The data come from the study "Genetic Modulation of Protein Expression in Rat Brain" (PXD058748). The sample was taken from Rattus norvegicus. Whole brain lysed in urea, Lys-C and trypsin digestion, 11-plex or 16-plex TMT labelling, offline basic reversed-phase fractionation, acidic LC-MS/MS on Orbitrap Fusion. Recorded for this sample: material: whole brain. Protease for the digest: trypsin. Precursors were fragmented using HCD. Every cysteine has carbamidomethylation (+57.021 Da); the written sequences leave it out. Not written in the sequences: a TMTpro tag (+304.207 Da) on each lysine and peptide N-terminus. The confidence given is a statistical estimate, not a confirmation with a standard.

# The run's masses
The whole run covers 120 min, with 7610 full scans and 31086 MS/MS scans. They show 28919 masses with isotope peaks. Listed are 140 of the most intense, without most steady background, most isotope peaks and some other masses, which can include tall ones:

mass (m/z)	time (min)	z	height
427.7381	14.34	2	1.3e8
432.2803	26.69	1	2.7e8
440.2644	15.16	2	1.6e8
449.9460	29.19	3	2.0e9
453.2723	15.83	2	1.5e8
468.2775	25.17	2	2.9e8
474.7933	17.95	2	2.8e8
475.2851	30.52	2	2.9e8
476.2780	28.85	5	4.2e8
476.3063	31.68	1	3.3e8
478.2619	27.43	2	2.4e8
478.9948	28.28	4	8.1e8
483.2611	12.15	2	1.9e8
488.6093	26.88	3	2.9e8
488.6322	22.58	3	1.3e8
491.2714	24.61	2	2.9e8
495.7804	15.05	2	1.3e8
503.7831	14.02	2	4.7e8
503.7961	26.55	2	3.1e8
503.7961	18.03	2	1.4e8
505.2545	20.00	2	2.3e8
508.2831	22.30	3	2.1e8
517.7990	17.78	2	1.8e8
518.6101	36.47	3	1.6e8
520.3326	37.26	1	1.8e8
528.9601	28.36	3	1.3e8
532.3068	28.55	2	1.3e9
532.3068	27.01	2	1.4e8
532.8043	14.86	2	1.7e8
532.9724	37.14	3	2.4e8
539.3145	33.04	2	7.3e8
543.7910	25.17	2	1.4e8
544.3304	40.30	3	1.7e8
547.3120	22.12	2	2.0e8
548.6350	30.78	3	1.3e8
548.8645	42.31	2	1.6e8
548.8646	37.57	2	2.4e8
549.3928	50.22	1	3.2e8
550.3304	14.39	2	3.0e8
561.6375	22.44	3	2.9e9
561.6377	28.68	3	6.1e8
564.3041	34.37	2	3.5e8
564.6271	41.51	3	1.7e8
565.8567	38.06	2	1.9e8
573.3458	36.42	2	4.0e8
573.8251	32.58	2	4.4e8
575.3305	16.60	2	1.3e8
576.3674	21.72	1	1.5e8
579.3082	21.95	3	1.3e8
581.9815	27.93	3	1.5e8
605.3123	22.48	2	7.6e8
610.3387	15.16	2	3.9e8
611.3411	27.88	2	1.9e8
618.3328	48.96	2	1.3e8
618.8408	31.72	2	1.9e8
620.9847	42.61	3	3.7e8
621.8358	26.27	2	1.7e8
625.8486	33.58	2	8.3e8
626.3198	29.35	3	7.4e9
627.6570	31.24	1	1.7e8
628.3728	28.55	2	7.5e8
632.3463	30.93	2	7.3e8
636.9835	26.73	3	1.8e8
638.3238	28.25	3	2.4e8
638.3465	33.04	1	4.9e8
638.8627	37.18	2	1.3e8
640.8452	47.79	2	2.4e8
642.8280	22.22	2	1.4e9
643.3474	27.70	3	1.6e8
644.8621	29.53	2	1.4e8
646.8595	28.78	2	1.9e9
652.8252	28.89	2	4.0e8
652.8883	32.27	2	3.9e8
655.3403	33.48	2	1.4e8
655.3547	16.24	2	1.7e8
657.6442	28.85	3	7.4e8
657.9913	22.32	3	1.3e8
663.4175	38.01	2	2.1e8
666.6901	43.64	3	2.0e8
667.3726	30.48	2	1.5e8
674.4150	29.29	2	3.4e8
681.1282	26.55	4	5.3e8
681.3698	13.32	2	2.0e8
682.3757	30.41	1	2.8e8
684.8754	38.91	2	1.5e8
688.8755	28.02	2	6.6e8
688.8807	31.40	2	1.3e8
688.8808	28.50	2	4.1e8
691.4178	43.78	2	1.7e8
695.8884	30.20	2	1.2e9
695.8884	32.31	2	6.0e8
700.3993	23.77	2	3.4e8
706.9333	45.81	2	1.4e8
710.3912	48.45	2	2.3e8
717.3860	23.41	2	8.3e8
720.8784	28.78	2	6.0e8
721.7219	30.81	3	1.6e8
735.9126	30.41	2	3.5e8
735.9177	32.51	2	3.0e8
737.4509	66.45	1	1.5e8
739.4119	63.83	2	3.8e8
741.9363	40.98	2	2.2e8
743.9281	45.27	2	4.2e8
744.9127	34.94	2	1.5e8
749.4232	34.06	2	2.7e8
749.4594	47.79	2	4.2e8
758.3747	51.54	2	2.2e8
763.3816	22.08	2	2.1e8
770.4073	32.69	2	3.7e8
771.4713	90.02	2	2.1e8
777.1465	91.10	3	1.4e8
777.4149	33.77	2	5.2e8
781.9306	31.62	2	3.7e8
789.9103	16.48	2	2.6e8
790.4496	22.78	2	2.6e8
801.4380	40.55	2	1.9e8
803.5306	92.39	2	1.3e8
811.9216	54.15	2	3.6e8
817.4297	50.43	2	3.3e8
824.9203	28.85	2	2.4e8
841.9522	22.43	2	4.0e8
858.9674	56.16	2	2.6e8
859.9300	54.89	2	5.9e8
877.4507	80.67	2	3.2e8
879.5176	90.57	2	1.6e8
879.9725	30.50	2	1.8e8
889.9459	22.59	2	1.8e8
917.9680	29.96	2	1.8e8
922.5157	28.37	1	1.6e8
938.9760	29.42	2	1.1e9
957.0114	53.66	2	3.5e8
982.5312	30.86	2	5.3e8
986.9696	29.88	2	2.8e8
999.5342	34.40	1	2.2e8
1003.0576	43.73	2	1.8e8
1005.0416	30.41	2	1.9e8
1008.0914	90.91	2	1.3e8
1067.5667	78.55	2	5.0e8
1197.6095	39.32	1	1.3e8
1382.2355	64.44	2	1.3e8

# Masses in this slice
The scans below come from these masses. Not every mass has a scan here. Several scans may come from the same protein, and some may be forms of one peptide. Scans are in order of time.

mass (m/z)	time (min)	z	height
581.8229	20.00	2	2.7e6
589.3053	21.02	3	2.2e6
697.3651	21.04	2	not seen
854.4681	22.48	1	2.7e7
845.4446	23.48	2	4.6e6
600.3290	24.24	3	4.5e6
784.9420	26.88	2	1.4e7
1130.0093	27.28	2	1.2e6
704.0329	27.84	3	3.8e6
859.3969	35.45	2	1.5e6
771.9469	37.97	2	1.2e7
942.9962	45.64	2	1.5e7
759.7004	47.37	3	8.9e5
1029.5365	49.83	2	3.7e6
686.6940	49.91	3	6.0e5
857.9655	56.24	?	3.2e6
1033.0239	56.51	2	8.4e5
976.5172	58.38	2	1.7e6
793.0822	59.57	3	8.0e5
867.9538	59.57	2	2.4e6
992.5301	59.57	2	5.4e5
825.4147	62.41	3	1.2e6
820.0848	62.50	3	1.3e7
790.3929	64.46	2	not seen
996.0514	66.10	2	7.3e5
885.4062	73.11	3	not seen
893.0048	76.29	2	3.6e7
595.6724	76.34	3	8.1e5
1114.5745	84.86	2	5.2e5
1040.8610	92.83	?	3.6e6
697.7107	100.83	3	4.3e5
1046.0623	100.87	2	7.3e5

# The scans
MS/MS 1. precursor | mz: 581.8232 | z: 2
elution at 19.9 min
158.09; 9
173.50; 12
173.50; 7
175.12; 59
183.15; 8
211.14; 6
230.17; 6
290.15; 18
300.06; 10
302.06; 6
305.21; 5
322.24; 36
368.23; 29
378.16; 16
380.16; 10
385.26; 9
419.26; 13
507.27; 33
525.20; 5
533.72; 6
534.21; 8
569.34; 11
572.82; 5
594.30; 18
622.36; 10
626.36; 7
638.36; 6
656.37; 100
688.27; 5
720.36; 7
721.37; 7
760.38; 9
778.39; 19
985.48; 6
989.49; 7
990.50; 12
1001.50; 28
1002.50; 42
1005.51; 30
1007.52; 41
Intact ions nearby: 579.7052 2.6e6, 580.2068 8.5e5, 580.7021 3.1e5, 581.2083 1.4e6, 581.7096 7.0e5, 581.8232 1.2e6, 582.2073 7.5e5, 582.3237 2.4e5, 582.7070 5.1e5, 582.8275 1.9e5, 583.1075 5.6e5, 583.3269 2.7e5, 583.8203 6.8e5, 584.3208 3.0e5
Putative peptide: SDSPSPLR
Match probability: 90%
From: T-complex 11 like 1 (Tcp11l1, A0A8I5ZPS2)
Assigned peaks:
m/z 158.09: y1-NH3
m/z 175.12: y1
m/z 183.15: internal PL-CO
m/z 211.14: internal PL
m/z 305.21: whole tag
m/z 368.23: y3-NH3
m/z 385.26: y3
m/z 507.27: b2
m/z 569.34: y5
m/z 572.82: parent-H2O++
m/z 594.30: b3
m/z 638.36: y6-H2O
m/z 656.37: y6
m/z 760.38: b5-H2O
m/z 778.39: b5

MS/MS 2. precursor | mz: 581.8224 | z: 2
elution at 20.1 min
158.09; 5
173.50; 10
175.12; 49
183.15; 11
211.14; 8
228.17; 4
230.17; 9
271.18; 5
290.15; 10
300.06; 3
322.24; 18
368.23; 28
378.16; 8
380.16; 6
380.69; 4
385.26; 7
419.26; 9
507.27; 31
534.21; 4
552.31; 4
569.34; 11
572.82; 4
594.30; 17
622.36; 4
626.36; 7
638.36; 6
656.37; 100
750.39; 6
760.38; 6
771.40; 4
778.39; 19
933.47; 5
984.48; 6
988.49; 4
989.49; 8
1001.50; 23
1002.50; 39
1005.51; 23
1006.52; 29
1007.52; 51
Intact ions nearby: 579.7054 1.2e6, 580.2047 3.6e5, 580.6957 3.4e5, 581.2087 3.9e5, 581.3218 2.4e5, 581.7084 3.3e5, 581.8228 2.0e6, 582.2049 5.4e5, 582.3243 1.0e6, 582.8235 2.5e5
The same precursor as scan 1 and at about the same time. Shared peaks include scan 1's b2, b3, b5, y1, y3, y5 and y6.
Putative peptide: SDSPSPLR
Match probability: 98%
From: T-complex 11 like 1 (Tcp11l1, A0A8I5ZPS2)
Assigned peaks:
m/z 158.09: y1-NH3
m/z 175.12: y1
m/z 183.15: internal PL-CO
m/z 211.14: internal PL
m/z 271.18: y2-NH3
m/z 368.23: y3-NH3
m/z 385.26: y3
m/z 507.27: b2
m/z 552.31: y5-NH3
m/z 569.34: y5
m/z 572.82: parent-H2O++
m/z 594.30: b3
m/z 638.36: y6-H2O
m/z 656.37: y6
m/z 750.39: a5
m/z 760.38: b5-H2O
m/z 771.40: y7
m/z 778.39: b5

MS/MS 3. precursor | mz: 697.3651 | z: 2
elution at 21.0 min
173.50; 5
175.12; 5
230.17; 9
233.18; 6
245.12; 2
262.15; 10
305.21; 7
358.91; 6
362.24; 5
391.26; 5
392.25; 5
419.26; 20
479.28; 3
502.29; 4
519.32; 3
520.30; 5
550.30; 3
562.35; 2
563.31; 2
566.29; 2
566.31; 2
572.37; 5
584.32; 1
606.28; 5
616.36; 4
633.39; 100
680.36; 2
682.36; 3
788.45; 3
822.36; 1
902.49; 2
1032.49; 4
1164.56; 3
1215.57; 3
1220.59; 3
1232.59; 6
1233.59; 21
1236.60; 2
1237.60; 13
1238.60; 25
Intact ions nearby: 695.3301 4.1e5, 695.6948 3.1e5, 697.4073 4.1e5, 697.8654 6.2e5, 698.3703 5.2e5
Putative peptide: GPLSENTESR
Match probability: 90%
From: Small ribosomal subunit protein uS9m (Mrps9, A6INQ7)
Assigned peaks:
m/z 175.12: y1
m/z 245.12: y2-NH3
m/z 262.15: y2
m/z 305.21: whole tag
m/z 362.24: b1
m/z 572.37: b3
m/z 606.28: y5
m/z 788.45: b5
m/z 822.36: y7
m/z 902.49: b6
m/z 1032.49: y9

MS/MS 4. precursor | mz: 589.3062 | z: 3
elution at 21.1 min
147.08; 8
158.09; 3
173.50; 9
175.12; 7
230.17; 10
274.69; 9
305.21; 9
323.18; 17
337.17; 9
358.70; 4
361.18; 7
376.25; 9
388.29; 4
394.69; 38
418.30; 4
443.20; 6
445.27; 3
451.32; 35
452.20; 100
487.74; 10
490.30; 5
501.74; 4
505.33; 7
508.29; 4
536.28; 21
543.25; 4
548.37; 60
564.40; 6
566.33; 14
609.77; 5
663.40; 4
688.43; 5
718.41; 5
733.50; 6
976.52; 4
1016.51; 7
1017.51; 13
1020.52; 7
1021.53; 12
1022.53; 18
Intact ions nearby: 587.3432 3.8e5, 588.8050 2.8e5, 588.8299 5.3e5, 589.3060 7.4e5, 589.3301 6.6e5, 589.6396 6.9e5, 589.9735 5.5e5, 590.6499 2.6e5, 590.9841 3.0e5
Putative peptide: ACHDDVTDPK
Match probability: 99%
From: Calcium-activated potassium channel subunit alpha-1 (Kcnma1, Q62976)
Assigned peaks:
m/z 274.69: y2++
m/z 305.21: whole tag
m/z 337.17: b3++
m/z 376.25: b1
m/z 394.69: b4++
m/z 443.20: b5-H2O++
m/z 451.32: y1
m/z 452.20: b5++
m/z 501.74: b6++
m/z 508.29: a2
m/z 536.28: b2
m/z 543.25: b7-H2O++
m/z 548.37: y2
m/z 609.77: b8++
m/z 663.40: y3

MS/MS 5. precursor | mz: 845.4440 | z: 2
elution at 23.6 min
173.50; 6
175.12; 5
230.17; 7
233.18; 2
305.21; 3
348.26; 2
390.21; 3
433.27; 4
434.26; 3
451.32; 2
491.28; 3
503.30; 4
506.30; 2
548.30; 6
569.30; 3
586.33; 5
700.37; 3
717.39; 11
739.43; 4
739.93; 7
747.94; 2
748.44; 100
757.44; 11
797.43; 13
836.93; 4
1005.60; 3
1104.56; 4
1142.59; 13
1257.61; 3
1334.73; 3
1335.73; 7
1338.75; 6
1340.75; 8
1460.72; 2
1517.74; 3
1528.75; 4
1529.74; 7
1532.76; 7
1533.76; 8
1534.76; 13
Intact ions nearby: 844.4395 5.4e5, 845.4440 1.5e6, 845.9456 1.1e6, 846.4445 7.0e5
Putative peptide: QDSLNQNPVSQR
Match probability: 99%
From: Glutamate receptor ionotropic, NMDA 2A (Grin2a, Q00959)
Assigned peaks:
m/z 175.12: y1
m/z 305.21: whole tag
m/z 390.21: y3
m/z 433.27: b1
m/z 548.30: b2
m/z 569.30: y5-NH3
m/z 586.33: y5
m/z 700.37: y6
m/z 836.93: parent-NH3++
m/z 1104.56: b7
m/z 1142.59: y10
m/z 1257.61: y11

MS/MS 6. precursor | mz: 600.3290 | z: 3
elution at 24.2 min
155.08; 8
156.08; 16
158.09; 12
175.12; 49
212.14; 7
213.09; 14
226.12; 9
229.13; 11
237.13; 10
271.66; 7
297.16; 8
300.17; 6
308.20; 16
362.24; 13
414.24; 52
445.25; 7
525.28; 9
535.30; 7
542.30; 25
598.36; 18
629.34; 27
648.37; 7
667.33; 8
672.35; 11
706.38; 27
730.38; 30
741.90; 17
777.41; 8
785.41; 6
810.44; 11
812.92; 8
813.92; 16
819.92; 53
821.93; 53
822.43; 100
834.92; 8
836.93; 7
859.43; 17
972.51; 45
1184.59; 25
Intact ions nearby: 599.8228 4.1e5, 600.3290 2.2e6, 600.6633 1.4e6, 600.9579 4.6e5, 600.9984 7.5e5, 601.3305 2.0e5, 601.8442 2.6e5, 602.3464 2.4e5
Putative peptide: GPRPDLETSPGAAAR
Match probability: 99%
From: Capping protein regulator and myosin 1 linker 2 (Carmil2, A0A8I6AF10)
Assigned peaks:
m/z 155.08: internal PG
m/z 158.09: y1-NH3
m/z 175.12: y1
m/z 213.09: internal PD
m/z 226.12: internal PGA
m/z 229.13: y2-NH3
m/z 271.66: y6++
m/z 297.16: internal PGAA
m/z 300.17: y3-NH3
m/z 308.20: b3++
m/z 362.24: b1
m/z 414.24: b5++
m/z 445.25: y5
m/z 525.28: y6-NH3
m/z 535.30: b7++
m/z 542.30: y6
m/z 598.36: b3-NH3
m/z 629.34: y7
m/z 706.38: b11++
m/z 730.38: y8
m/z 741.90: b12++
m/z 777.41: b13++
m/z 810.44: b5-NH3
m/z 859.43: y9
m/z 972.51: y10
m/z 1184.59: y12

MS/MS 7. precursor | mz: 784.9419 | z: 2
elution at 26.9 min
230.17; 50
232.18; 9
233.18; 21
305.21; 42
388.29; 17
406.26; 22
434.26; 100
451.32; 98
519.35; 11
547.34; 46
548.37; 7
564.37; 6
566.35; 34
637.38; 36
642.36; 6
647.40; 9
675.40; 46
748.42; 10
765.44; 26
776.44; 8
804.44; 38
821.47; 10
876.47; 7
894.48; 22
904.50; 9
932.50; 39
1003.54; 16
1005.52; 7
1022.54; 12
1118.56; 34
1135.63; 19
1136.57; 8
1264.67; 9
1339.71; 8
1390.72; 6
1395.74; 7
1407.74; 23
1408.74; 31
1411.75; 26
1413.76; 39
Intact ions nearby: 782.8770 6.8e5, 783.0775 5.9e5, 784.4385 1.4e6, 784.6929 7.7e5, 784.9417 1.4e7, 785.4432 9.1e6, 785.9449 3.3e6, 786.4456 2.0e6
Putative peptide: ELQEQADK
Match probability: 99%
From: Deubiquitinating protein VCPIP1 (Vcpip1, Q8CF97)
Assigned peaks:
m/z 305.21: whole tag
m/z 406.26: a1
m/z 434.26: b1
m/z 451.32: y1
m/z 519.35: a2
m/z 547.34: b2
m/z 566.35: y2
m/z 637.38: y3
m/z 647.40: a3
m/z 675.40: b3
m/z 748.42: y4-NH3
m/z 765.44: y4
m/z 776.44: a4
m/z 804.44: b4
m/z 876.47: y5-H2O
m/z 894.48: y5
m/z 904.50: a5
m/z 932.50: b5
m/z 1003.54: b6
m/z 1005.52: y6-NH3
m/z 1022.54: y6
m/z 1118.56: b7
m/z 1135.63: y7

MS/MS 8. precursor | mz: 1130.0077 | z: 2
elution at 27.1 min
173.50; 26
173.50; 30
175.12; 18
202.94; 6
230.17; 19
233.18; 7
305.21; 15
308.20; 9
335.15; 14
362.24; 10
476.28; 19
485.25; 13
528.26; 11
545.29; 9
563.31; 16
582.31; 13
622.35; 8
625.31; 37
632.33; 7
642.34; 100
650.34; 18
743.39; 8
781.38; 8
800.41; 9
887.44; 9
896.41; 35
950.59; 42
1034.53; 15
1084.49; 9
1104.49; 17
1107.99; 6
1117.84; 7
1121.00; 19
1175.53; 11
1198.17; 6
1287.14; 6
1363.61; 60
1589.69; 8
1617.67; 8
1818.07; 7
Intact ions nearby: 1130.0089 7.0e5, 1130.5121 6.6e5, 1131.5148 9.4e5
Putative peptide: GNSSMDSTAGCSGTPPICR
Match probability: 99%
From: Neurofibromin (Nf1, P97526)
Assigned peaks:
m/z 175.12: y1
m/z 305.21: whole tag
m/z 308.20: internal PPI
m/z 335.15: y2
m/z 362.24: b1
m/z 476.28: b2
m/z 528.26: y4-NH3
m/z 545.29: y4
m/z 563.31: b3
m/z 622.35: a4
m/z 625.31: y5-NH3
m/z 632.33: b4-H2O
m/z 642.34: y5
m/z 650.34: b4
m/z 743.39: y6
m/z 781.38: b5
m/z 800.41: y7
m/z 887.44: y8
m/z 896.41: b6
m/z 1084.49: b8
m/z 1104.49: y10
m/z 1121.00: parent-H2O++
m/z 1175.53: y11
m/z 1363.61: y13
m/z 1589.69: a14
m/z 1617.67: b14

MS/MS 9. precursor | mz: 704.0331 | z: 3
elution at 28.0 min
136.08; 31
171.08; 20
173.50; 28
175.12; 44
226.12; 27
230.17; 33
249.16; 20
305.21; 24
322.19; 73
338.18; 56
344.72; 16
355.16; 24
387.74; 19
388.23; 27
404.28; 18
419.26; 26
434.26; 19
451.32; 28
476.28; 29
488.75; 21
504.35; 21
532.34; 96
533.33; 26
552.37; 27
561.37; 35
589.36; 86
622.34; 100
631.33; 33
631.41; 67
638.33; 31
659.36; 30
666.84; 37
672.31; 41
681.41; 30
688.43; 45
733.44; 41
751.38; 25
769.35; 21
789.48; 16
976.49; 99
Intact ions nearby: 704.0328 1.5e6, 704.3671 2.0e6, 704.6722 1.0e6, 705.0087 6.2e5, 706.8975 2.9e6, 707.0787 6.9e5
Putative peptide: GGLVGTSEEPQEPHGGVR
Match probability: 99%
From: Ribonuclease P/MRP subunit p38 (Rpp38, A0A8I6ACC6)
Assigned peaks:
m/z 175.12: y1
m/z 305.21: whole tag
m/z 355.16: internal EPQ
m/z 388.23: y4
m/z 419.26: b2
m/z 488.75: y9++
m/z 504.35: a3
m/z 532.34: b3
m/z 622.34: y6
m/z 631.41: b4
m/z 688.43: b5
m/z 751.38: y7
m/z 789.48: b6
m/z 976.49: y9

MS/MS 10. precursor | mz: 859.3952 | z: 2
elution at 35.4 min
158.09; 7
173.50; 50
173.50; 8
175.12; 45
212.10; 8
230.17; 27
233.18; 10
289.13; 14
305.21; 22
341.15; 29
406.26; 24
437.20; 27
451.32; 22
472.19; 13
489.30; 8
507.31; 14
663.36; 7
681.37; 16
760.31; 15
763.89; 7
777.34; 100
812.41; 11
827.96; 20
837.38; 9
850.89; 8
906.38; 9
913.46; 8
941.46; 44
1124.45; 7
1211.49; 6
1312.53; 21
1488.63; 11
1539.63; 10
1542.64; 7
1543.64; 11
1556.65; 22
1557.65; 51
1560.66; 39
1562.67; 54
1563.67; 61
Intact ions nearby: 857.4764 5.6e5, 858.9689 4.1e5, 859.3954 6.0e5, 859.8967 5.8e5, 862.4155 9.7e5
Putative peptide: TTSSMEPNEMMR
Match probability: 99%
From: Serine/threonine-protein kinase MARK2 (Mark2, O08679)
Assigned peaks:
m/z 158.09: y1-NH3
m/z 175.12: y1
m/z 212.10: internal PN
m/z 289.13: y2-NH3
m/z 305.21: whole tag
m/z 341.15: internal EPN
m/z 406.26: b1
m/z 437.20: y3
m/z 472.19: internal MEPN
m/z 489.30: b2-H2O
m/z 507.31: b2
m/z 663.36: b4-H2O
m/z 681.37: b4
m/z 760.31: y6-NH3
m/z 777.34: y6
m/z 812.41: b5
m/z 906.38: y7
m/z 913.46: a6
m/z 941.46: b6
m/z 1124.45: y9
m/z 1211.49: y10
m/z 1312.53: y11

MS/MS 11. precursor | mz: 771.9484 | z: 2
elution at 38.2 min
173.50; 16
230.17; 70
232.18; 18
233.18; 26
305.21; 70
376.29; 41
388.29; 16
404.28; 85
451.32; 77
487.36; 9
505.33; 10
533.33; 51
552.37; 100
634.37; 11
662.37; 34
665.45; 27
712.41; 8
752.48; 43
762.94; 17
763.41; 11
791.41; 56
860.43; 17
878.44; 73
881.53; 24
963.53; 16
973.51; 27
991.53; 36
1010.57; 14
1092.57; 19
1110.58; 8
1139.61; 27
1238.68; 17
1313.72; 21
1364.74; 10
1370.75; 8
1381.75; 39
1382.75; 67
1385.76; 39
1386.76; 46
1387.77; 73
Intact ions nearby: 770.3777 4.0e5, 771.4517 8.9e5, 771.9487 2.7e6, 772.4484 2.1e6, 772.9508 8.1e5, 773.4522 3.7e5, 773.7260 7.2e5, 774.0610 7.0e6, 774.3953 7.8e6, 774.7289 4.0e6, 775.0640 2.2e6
Putative peptide: VEEESITK
Match probability: 99%
From: CAP-Gly domain-containing linker protein 2 (Clip2, O55156) (or a close relative)
Assigned peaks:
m/z 305.21: whole tag
m/z 376.29: a1
m/z 404.28: b1
m/z 451.32: y1
m/z 505.33: a2
m/z 533.33: b2
m/z 552.37: y2
m/z 634.37: a3
m/z 662.37: b3
m/z 665.45: y3
m/z 752.48: y4
m/z 762.94: parent-H2O++
m/z 763.41: a4
m/z 791.41: b4
m/z 860.43: b5-H2O
m/z 878.44: b5
m/z 881.53: y5
m/z 963.53: a6
m/z 973.51: b6-H2O
m/z 991.53: b6
m/z 1010.57: y6
m/z 1092.57: b7
m/z 1139.61: y7

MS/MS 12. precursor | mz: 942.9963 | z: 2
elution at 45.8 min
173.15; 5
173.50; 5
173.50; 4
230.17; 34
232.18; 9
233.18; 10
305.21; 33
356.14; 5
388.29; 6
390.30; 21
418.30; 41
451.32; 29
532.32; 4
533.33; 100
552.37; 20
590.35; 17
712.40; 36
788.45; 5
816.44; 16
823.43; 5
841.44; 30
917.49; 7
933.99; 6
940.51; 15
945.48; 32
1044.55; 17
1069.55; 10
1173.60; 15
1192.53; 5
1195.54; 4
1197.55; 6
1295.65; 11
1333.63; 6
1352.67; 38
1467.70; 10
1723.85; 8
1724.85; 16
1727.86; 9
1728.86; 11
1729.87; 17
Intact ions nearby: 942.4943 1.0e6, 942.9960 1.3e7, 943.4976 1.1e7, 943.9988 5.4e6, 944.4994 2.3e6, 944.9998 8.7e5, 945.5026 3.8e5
Putative peptide: LDGPEEVECTK
Match probability: 99%
From: Beta-2-glycoprotein 1 (Apoh, P26644)
Assigned peaks:
m/z 305.21: whole tag
m/z 356.14: internal PEE
m/z 390.30: a1
m/z 418.30: b1
m/z 451.32: y1
m/z 533.33: b2
m/z 552.37: y2
m/z 590.35: b3
m/z 712.40: y3
m/z 788.45: a5
m/z 816.44: b5
m/z 823.43: y4-H2O
m/z 841.44: y4
m/z 917.49: a6
m/z 933.99: parent-H2O++
m/z 940.51: y5
m/z 945.48: b6
m/z 1044.55: b7
m/z 1069.55: y6
m/z 1173.60: b8
m/z 1295.65: y8
m/z 1333.63: b9
m/z 1352.67: y9
m/z 1467.70: y10

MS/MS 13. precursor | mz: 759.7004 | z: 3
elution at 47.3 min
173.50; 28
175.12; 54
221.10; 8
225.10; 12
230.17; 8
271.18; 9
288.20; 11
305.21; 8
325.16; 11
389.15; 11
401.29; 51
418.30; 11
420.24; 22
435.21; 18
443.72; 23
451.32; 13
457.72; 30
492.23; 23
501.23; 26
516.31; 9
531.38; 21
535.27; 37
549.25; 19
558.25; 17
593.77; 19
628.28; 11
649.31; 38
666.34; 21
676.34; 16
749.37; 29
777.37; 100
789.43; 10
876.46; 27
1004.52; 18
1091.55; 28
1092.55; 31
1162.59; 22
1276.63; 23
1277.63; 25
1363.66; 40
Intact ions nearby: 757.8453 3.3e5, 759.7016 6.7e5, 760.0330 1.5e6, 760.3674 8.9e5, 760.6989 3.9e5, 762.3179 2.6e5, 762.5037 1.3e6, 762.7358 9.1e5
Putative peptide: DDNQHSNASQSLCDIIR
Match probability: 99%
From: Protein phosphatase 6, regulatory subunit 1 (Ppp6r1, A0ABK0LTU6)
Assigned peaks:
m/z 175.12: y1
m/z 225.10: internal HS
m/z 271.18: y2-NH3
m/z 288.20: y2
m/z 305.21: whole tag
m/z 389.15: internal LCD
m/z 401.29: y3
m/z 420.24: b1
m/z 457.72: b5++
m/z 492.23: b6-H2O++
m/z 501.23: b6++
m/z 516.31: y4
m/z 535.27: b2
m/z 549.25: b7-H2O++
m/z 558.25: b7++
m/z 593.77: b8++
m/z 628.28: b9-H2O++
m/z 649.31: b3
m/z 676.34: y5
m/z 749.37: a4
m/z 777.37: b4
m/z 789.43: y6
m/z 876.46: y7
m/z 1004.52: y8
m/z 1091.55: y9
m/z 1092.55: y9 M+1
m/z 1162.59: y10
m/z 1276.63: y11
m/z 1277.63: y11 M+1
m/z 1363.66: y12

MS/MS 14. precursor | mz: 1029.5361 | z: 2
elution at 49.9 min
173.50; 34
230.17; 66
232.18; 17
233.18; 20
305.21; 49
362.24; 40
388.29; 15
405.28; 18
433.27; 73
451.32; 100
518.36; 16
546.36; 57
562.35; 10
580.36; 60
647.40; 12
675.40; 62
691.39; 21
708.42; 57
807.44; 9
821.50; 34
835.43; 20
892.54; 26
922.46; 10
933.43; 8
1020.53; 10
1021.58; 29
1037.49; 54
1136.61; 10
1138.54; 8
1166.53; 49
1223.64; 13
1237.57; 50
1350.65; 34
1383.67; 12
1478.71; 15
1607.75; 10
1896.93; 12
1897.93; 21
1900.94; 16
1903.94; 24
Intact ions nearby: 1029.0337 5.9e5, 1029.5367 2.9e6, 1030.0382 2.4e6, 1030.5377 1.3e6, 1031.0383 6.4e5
Putative peptide: GALECSDEALQEK
Match probability: 99%
From: T-complex 11 like 1 (Tcp11l1, A0A8I5ZPS2)
Assigned peaks:
m/z 305.21: whole tag
m/z 362.24: b1
m/z 405.28: a2
m/z 433.27: b2
m/z 451.32: y1
m/z 518.36: a3
m/z 546.36: b3
m/z 562.35: y2-H2O
m/z 580.36: y2
m/z 647.40: a4
m/z 675.40: b4
m/z 691.39: y3-NH3
m/z 708.42: y3
m/z 807.44: a5
m/z 821.50: y4
m/z 835.43: b5
m/z 892.54: y5
m/z 922.46: b6
m/z 1020.53: parent-H2O++
m/z 1021.58: y6
m/z 1037.49: b7
m/z 1136.61: y7
m/z 1138.54: a8
m/z 1166.53: b8
m/z 1223.64: y8
m/z 1237.57: b9
m/z 1350.65: b10
m/z 1383.67: y9
m/z 1478.71: b11
m/z 1607.75: b12

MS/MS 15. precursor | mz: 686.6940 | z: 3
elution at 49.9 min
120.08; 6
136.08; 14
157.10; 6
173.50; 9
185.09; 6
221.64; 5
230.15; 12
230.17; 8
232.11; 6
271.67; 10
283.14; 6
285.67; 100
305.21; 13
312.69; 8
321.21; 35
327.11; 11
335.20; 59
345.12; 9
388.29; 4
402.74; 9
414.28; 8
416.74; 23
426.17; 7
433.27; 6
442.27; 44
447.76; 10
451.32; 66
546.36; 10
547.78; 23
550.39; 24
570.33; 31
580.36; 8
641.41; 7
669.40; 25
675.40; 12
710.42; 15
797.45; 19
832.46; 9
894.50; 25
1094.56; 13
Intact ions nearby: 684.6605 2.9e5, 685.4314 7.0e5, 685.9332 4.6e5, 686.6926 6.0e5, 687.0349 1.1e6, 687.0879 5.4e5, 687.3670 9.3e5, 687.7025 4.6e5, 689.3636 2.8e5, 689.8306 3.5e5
The same neutral mass as scan 14, at another charge and at about the same time. The peaks in common include that scan's b2, b3, b4, y1 and y2.
Putative peptide: GALECSDEALQEK
Match probability: 90%
From: T-complex 11 like 1 (Tcp11l1, A0A8I5ZPS2)
Assigned peaks:
m/z 305.21: whole tag
m/z 433.27: b2
m/z 451.32: y1
m/z 546.36: b3
m/z 580.36: y2
m/z 675.40: b4

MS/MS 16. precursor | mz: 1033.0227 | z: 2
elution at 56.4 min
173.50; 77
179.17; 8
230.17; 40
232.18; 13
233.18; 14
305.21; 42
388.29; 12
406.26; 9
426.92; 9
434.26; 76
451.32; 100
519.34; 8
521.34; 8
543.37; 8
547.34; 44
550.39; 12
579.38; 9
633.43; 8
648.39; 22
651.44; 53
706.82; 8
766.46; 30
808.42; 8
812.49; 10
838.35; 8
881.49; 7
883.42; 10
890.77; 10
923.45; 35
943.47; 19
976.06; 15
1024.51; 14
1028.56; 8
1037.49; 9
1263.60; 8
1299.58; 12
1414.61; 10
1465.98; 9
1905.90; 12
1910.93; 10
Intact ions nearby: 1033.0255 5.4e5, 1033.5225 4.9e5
Putative peptide: EITCDNFDDTVK
Match probability: 99%
From: Structural maintenance of chromosomes flexible hinge domain containing 1 (Smchd1, A0A8I6GAU4)
Assigned peaks:
m/z 305.21: whole tag
m/z 406.26: a1
m/z 434.26: b1
m/z 451.32: y1
m/z 519.34: a2
m/z 547.34: b2
m/z 550.39: y2
m/z 633.43: y3-H2O
m/z 648.39: b3
m/z 651.44: y3
m/z 766.46: y4
m/z 808.42: b4
m/z 881.49: y5
m/z 923.45: b5
m/z 1024.51: parent-NH3++
m/z 1028.56: y6
m/z 1037.49: b6
m/z 1299.58: b8
m/z 1414.61: b9

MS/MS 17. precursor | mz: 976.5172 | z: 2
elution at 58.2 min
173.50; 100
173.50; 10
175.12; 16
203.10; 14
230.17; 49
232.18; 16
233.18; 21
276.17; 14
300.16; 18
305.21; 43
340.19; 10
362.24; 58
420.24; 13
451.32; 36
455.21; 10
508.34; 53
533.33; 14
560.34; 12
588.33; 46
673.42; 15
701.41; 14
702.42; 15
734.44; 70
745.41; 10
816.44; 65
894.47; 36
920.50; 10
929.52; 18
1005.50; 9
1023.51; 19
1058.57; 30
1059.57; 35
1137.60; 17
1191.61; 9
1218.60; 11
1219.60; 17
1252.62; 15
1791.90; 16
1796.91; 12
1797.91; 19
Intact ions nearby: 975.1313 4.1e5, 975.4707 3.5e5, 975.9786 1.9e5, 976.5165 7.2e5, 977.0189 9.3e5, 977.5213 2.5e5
Putative peptide: GPEIDIECPEGK
Match probability: 99%
From: AHNAK nucleoprotein (Ahnak, A0ABK0LFP9)
Assigned peaks:
m/z 305.21: whole tag
m/z 340.19: internal PEI
m/z 362.24: b1
m/z 451.32: y1
m/z 455.21: internal PEID
m/z 508.34: y2
m/z 560.34: a3
m/z 588.33: b3
m/z 673.42: a4
m/z 701.41: b4
m/z 734.44: y4
m/z 816.44: b5
m/z 894.47: y5
m/z 929.52: b6
m/z 1005.50: y6-H2O
m/z 1023.51: y6
m/z 1058.57: b7
m/z 1059.57: b7 M+1
m/z 1218.60: b8

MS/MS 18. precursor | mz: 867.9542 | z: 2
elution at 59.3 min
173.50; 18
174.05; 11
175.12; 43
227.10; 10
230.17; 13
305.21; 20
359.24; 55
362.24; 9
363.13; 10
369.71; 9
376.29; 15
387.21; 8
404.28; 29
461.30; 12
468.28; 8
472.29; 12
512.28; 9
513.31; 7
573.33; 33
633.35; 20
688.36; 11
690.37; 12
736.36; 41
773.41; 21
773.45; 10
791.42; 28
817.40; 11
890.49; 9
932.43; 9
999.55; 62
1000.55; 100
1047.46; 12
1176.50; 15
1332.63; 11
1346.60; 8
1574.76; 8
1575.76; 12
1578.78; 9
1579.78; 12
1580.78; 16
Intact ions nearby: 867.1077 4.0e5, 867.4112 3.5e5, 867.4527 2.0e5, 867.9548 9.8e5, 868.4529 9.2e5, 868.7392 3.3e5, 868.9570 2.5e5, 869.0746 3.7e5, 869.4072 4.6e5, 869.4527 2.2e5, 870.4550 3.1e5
Putative peptide: VCGDPEVTVDALR
Match probability: 98%
From: E3 ubiquitin-protein ligase HECTD3 (Hectd3, F1LVZ9)
Assigned peaks:
m/z 175.12: y1
m/z 305.21: whole tag
m/z 359.24: y3
m/z 376.29: a1
m/z 404.28: b1
m/z 573.33: y5
m/z 736.36: b4
m/z 773.45: y7
m/z 999.55: y9

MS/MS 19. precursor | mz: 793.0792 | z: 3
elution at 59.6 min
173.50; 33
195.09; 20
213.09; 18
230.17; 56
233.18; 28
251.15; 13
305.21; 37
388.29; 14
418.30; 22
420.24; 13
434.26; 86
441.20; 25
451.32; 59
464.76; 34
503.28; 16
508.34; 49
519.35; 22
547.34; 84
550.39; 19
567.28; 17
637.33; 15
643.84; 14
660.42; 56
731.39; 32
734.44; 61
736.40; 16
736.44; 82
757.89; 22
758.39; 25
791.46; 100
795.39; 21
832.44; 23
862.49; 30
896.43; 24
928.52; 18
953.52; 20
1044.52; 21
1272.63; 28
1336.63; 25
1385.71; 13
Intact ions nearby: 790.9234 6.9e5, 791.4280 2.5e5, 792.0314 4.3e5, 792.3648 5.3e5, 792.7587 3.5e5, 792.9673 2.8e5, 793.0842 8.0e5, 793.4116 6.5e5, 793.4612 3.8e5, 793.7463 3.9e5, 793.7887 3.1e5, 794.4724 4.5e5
Putative peptide: M[+15.9949]DIDTPDIDIHGPEGK
Match probability: 98%
From: AHNAK nucleoprotein (Ahnak, A0ABK0LFP9)
Assigned peaks:
m/z 305.21: whole tag
m/z 441.20: internal PDID
m/z 451.32: y1
m/z 464.76: y6++
m/z 503.28: b2-CH4SO
m/z 508.34: y2
m/z 567.28: b2
m/z 731.39: b4-CH4SO
m/z 734.44: y4
m/z 791.46: y5
m/z 795.39: b4
m/z 832.44: b5-CH4SO
m/z 896.43: b5
m/z 928.52: y6
m/z 1044.52: b7-CH4SO
m/z 1272.63: b9-CH4SO
m/z 1336.63: b9
m/z 1385.71: b10-CH4SO

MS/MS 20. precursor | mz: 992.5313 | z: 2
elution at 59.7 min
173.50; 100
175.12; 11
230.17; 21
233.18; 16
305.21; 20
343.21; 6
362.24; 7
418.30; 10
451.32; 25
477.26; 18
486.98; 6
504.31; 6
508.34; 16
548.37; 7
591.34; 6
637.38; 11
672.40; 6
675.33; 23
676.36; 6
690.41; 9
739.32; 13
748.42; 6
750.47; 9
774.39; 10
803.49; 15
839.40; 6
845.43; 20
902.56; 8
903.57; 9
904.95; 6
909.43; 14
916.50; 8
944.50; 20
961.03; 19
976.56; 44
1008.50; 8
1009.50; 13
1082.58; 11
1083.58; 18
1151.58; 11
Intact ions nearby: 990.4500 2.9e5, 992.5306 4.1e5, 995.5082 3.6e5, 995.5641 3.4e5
Putative peptide: GDM[+15.9949]DVAVPEIEGK
Match probability: 99%
From: AHNAK nucleoprotein (Ahnak, A0ABK0LFP9)
Assigned peaks:
m/z 305.21: whole tag
m/z 362.24: b1
m/z 451.32: y1
m/z 477.26: b2
m/z 508.34: y2
m/z 637.38: y3
m/z 675.33: b4-CH4SO
m/z 739.32: b4
m/z 750.47: y4
m/z 774.39: b5-CH4SO
m/z 845.43: b6-CH4SO
m/z 909.43: b6
m/z 944.50: b7-CH4SO
m/z 976.56: y6
m/z 1008.50: b7

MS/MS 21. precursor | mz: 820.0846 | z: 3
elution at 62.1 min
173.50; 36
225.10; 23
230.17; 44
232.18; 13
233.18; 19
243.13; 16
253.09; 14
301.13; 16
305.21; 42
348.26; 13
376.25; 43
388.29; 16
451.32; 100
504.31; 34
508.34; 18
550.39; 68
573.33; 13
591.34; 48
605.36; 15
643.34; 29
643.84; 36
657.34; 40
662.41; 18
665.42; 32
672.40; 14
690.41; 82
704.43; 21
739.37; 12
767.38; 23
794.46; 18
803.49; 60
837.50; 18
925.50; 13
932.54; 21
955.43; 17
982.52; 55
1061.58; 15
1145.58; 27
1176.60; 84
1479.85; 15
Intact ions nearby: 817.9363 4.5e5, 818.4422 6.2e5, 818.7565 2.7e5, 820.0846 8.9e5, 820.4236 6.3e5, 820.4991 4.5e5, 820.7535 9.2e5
Putative peptide: AQSVLEEDHYGMEDVK
Match probability: 99%
From: Lon protease homolog, mitochondrial (Lonp1, Q924S5)
Assigned peaks:
m/z 225.10: internal DH-CO
m/z 243.13: internal LE
m/z 253.09: internal DH
m/z 301.13: internal HY
m/z 305.21: whole tag
m/z 348.26: a1
m/z 376.25: b1
m/z 451.32: y1
m/z 504.31: b2
m/z 550.39: y2
m/z 573.33: b3-H2O
m/z 591.34: b3
m/z 657.34: b9++
m/z 662.41: a4
m/z 665.42: y3
m/z 672.40: b4-H2O
m/z 690.41: b4
m/z 767.38: b11++
m/z 794.46: y4
m/z 803.49: b5
m/z 925.50: y5
m/z 932.54: b6
m/z 982.52: y6
m/z 1061.58: b7
m/z 1145.58: y7
m/z 1176.60: b8

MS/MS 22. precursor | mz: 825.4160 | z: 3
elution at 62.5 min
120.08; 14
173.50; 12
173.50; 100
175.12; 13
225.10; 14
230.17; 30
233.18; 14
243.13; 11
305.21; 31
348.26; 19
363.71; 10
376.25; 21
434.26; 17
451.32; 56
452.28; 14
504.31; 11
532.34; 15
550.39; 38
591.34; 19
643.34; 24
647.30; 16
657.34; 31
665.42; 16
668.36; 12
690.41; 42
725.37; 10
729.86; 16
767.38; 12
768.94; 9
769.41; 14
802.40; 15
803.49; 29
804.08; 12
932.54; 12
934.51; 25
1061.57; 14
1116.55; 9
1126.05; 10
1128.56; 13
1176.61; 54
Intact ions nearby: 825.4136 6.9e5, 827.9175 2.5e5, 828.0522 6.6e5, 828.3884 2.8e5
Compared with scan 21, the neutral mass is about 15.99 Da heavier. Recurring here: scan 21's b6, b7, b8, b9++, b11++, y1, y2 and y3.
Putative peptide: AQSVLEEDHYGM[+15.9949]EDVK
Match probability: 99%
From: Lon protease homolog, mitochondrial (Lonp1, Q924S5)
Assigned peaks:
m/z 243.13: internal LE
m/z 305.21: whole tag
m/z 348.26: a1
m/z 376.25: b1
m/z 451.32: y1
m/z 504.31: b2
m/z 550.39: y2
m/z 591.34: b3
m/z 657.34: b9++
m/z 665.42: y3
m/z 690.41: b4
m/z 729.86: b10-H2O++
m/z 767.38: b11++
m/z 803.49: b5
m/z 804.08: parent-CH4SO+++
m/z 932.54: b6
m/z 934.51: y6-CH4SO
m/z 1061.57: b7
m/z 1176.61: b8

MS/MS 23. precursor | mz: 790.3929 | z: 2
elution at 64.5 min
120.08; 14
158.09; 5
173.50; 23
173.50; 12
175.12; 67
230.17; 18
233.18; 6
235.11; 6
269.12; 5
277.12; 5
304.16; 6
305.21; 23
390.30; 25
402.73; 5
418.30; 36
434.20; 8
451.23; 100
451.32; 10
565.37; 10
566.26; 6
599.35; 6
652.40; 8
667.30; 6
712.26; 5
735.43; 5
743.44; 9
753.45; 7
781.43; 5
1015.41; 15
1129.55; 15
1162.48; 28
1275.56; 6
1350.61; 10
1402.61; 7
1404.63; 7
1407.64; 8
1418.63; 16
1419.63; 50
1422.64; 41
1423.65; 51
Putative peptide: IFSTCTDFER
Match probability: 99%
From: Auxilin (Dnajc6, A0A8I6AMT9)
Assigned peaks:
m/z 120.08: imm(F)
m/z 158.09: y1-NH3
m/z 175.12: y1
m/z 235.11: internal FS
m/z 277.12: internal FE
m/z 304.16: y2
m/z 305.21: whole tag
m/z 390.30: a1
m/z 418.30: b1
m/z 434.20: y3-NH3
m/z 451.23: y3
m/z 565.37: b2
m/z 566.26: y4
m/z 652.40: b3
m/z 667.30: y5
m/z 735.43: b4-H2O
m/z 753.45: b4
m/z 1015.41: y8
m/z 1129.55: b7
m/z 1162.48: y9

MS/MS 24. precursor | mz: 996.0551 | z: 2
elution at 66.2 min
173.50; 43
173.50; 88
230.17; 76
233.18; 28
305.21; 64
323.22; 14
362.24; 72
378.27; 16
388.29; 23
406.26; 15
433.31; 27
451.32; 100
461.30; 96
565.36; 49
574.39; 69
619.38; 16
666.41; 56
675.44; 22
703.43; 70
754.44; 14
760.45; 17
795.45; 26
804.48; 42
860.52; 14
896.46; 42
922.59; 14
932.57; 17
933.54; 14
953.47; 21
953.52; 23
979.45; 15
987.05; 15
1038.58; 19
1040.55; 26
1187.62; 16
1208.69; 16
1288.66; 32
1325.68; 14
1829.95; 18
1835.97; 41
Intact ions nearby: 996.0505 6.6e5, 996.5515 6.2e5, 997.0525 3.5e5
Putative peptide: GVLETFSGTETNK
Match probability: 99%
From: GTP:AMP phosphotransferase AK3, mitochondrial (Ak3, P29411)
Assigned peaks:
m/z 305.21: whole tag
m/z 362.24: b1
m/z 433.31: a2
m/z 451.32: y1
m/z 461.30: b2
m/z 565.36: y2
m/z 574.39: b3
m/z 666.41: y3
m/z 675.44: a4
m/z 703.43: b4
m/z 795.45: y4
m/z 804.48: b5
m/z 933.54: b6-H2O
m/z 953.52: y6
m/z 987.05: parent-H2O++
m/z 1038.58: b7
m/z 1040.55: y7
m/z 1187.62: y8
m/z 1288.66: y9

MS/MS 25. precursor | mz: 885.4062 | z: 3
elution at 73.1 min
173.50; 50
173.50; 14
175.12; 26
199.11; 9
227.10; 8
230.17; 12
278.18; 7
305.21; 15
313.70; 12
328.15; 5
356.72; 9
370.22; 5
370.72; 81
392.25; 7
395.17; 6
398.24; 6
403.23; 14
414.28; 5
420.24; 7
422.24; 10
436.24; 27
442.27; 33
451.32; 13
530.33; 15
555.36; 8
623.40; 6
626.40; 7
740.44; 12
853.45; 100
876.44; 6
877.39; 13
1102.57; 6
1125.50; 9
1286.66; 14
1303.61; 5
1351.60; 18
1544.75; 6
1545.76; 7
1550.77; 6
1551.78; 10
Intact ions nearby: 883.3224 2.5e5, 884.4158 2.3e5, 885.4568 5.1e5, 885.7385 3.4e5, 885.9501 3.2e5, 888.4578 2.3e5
Putative peptide: HLANMMGEDPETFTEEDIDR
Match probability: 99%
From: Small ribosomal subunit protein uS9m (Mrps9, A6INQ7)
Assigned peaks:
m/z 175.12: y1
m/z 199.11: internal PE-CO
m/z 227.10: internal PE
m/z 278.18: b2++
m/z 305.21: whole tag
m/z 313.70: b3++
m/z 328.15: internal PET
m/z 370.72: b4++
m/z 403.23: y3
m/z 414.28: a1
m/z 436.24: b5++
m/z 442.27: b1
m/z 555.36: b2
m/z 626.40: b3
m/z 740.44: b4
m/z 877.39: y7
m/z 1125.50: y9
m/z 1303.61: b9
m/z 1351.60: y11

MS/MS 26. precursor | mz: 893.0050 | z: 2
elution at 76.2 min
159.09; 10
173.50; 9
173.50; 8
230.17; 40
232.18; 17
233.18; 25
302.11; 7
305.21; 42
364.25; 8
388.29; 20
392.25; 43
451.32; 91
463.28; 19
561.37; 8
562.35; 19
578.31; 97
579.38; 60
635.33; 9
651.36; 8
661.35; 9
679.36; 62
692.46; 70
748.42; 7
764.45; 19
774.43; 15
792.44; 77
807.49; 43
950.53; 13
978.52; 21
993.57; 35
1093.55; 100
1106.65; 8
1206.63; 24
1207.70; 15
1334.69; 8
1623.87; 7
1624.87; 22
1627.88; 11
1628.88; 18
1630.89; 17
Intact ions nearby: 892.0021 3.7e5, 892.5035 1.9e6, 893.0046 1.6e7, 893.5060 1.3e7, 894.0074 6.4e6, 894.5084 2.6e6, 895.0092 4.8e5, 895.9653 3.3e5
Putative peptide: SADTLWDIQK
Match probability: 99%
From: L-lactate dehydrogenase B chain (Ldhb, P42123)
Assigned peaks:
m/z 159.09: imm(W)
m/z 302.11: internal WD
m/z 305.21: whole tag
m/z 364.25: a1
m/z 392.25: b1
m/z 451.32: y1
m/z 463.28: b2
m/z 561.37: y2-H2O
m/z 562.35: y2-NH3
m/z 578.31: b3
m/z 579.38: y2
m/z 651.36: a4
m/z 661.35: b4-H2O
m/z 679.36: b4
m/z 692.46: y3
m/z 764.45: a5
m/z 774.43: b5-H2O
m/z 792.44: b5
m/z 807.49: y4
m/z 950.53: a6
m/z 978.52: b6
m/z 993.57: y5
m/z 1093.55: b7
m/z 1106.65: y6
m/z 1206.63: b8
m/z 1207.70: y7
m/z 1334.69: b9

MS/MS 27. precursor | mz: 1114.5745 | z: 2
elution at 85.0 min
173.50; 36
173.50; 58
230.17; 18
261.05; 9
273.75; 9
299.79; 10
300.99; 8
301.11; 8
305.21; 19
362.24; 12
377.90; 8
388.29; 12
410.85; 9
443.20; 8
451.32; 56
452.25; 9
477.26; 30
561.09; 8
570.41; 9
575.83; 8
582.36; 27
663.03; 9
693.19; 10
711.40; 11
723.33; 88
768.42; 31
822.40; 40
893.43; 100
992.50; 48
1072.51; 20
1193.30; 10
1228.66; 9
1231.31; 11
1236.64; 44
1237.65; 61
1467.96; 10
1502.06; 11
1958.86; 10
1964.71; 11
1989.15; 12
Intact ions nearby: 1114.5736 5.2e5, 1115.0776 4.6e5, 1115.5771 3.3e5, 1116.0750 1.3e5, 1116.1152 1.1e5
Putative peptide: GDMDVAVPEIEGEMK
Match probability: 99%
From: AHNAK nucleoprotein (Ahnak, A0ABK0LFP9)
Assigned peaks:
m/z 305.21: whole tag
m/z 362.24: b1
m/z 451.32: y1
m/z 477.26: b2
m/z 582.36: y2
m/z 711.40: y3
m/z 723.33: b4
m/z 768.42: y4
m/z 822.40: b5
m/z 893.43: b6
m/z 992.50: b7
m/z 1236.64: y8
m/z 1237.65: y8 M+1

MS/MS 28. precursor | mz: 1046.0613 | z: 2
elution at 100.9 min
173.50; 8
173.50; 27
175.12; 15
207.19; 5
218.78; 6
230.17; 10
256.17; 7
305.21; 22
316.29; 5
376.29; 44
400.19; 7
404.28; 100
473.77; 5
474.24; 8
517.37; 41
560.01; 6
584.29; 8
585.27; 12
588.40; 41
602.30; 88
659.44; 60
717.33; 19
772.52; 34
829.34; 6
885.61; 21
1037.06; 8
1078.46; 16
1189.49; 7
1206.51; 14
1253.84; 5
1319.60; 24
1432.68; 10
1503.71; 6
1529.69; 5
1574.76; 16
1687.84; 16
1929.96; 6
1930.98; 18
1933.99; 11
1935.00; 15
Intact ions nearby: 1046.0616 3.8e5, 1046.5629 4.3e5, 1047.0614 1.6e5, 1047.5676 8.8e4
Putative peptide: VIAALLQTMEDQGNQR
Match probability: 99%
From: Importin 5 (Ipo5, A0ABK0LAL4)
Assigned peaks:
m/z 175.12: y1
m/z 256.17: internal IAA
m/z 305.21: whole tag
m/z 376.29: a1
m/z 400.19: y3-NH3
m/z 404.28: b1
m/z 474.24: y4
m/z 517.37: b2
m/z 585.27: y5-NH3
m/z 588.40: b3
m/z 602.30: y5
m/z 659.44: b4
m/z 717.33: y6
m/z 772.52: b5
m/z 829.34: y7-NH3
m/z 885.61: b6
m/z 1037.06: parent-H2O++
m/z 1078.46: y9
m/z 1189.49: y10-NH3
m/z 1206.51: y10
m/z 1319.60: y11
m/z 1432.68: y12
m/z 1503.71: y13
m/z 1574.76: y14
m/z 1687.84: y15

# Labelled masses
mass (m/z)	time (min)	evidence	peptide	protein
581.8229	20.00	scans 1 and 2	SDSPSPLR	Tcp11l1
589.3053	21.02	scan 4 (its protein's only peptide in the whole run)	ACHDDVTDPK	Kcnma1 (rests on one peptide)
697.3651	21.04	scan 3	GPLSENTESR	Mrps9
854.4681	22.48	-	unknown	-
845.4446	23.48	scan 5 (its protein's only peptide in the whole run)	QDSLNQNPVSQR	Grin2a (rests on one peptide)
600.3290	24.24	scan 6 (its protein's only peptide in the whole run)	GPRPDLETSPGAAAR	Carmil2 (rests on one peptide)
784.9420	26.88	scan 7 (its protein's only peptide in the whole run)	ELQEQADK	Vcpip1 (rests on one peptide)
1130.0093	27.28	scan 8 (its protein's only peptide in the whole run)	GNSSMDSTAGCSGTPPICR	Nf1 (rests on one peptide)
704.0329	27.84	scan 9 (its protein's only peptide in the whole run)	GGLVGTSEEPQEPHGGVR	Rpp38 (rests on one peptide)
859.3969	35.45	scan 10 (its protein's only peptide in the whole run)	TTSSMEPNEMMR	Mark2 (rests on one peptide)
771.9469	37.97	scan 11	VEEESITK	Clip2 (or a close relative)
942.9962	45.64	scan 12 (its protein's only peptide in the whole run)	LDGPEEVECTK	Apoh (rests on one peptide)
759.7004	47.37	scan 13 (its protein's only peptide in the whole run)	DDNQHSNASQSLCDIIR	Ppp6r1 (rests on one peptide)
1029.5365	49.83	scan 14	GALECSDEALQEK	Tcp11l1
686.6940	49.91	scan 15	GALECSDEALQEK	Tcp11l1
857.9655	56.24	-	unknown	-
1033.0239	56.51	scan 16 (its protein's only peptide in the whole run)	EITCDNFDDTVK	Smchd1 (rests on one peptide)
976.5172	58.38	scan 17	GPEIDIECPEGK	Ahnak
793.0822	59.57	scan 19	M[+15.9949]DIDTPDIDIHGPEGK	Ahnak
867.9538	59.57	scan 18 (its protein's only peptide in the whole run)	VCGDPEVTVDALR	Hectd3 (rests on one peptide)
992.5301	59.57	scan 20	GDM[+15.9949]DVAVPEIEGK	Ahnak
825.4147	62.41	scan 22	AQSVLEEDHYGM[+15.9949]EDVK	Lonp1
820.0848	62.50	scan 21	AQSVLEEDHYGMEDVK	Lonp1
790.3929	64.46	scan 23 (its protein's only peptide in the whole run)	IFSTCTDFER	Dnajc6 (rests on one peptide)
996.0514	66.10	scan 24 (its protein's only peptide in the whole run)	GVLETFSGTETNK	Ak3 (rests on one peptide)
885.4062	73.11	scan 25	HLANMMGEDPETFTEEDIDR	Mrps9
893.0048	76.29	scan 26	SADTLWDIQK	Ldhb
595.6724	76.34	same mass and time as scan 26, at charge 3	SADTLWDIQK	Ldhb
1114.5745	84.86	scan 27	GDMDVAVPEIEGEMK	Ahnak
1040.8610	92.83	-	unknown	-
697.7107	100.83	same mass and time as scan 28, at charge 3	VIAALLQTMEDQGNQR	Ipo5
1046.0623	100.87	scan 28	VIAALLQTMEDQGNQR	Ipo5

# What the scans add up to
- Scans 1, 2, 14 and 15: 2 peptides of T-complex 11 like 1 (Tcp11l1, A0A8I5ZPS2). These scans cover residues 27-39 and 42-49 of its 548 residues.
- Scans 3 and 25: 2 peptides of Small ribosomal subunit protein uS9m (Mrps9, A6INQ7). These scans cover residues 87-106 and 177-186 of its 390 residues.
- Scans 17, 19, 20 and 27: 4 peptides of AHNAK nucleoprotein (Ahnak, A0ABK0LFP9). These scans cover residues 1234-1246, 1490-1504, 4218-4229 and 4288-4303 of its 5678 residues.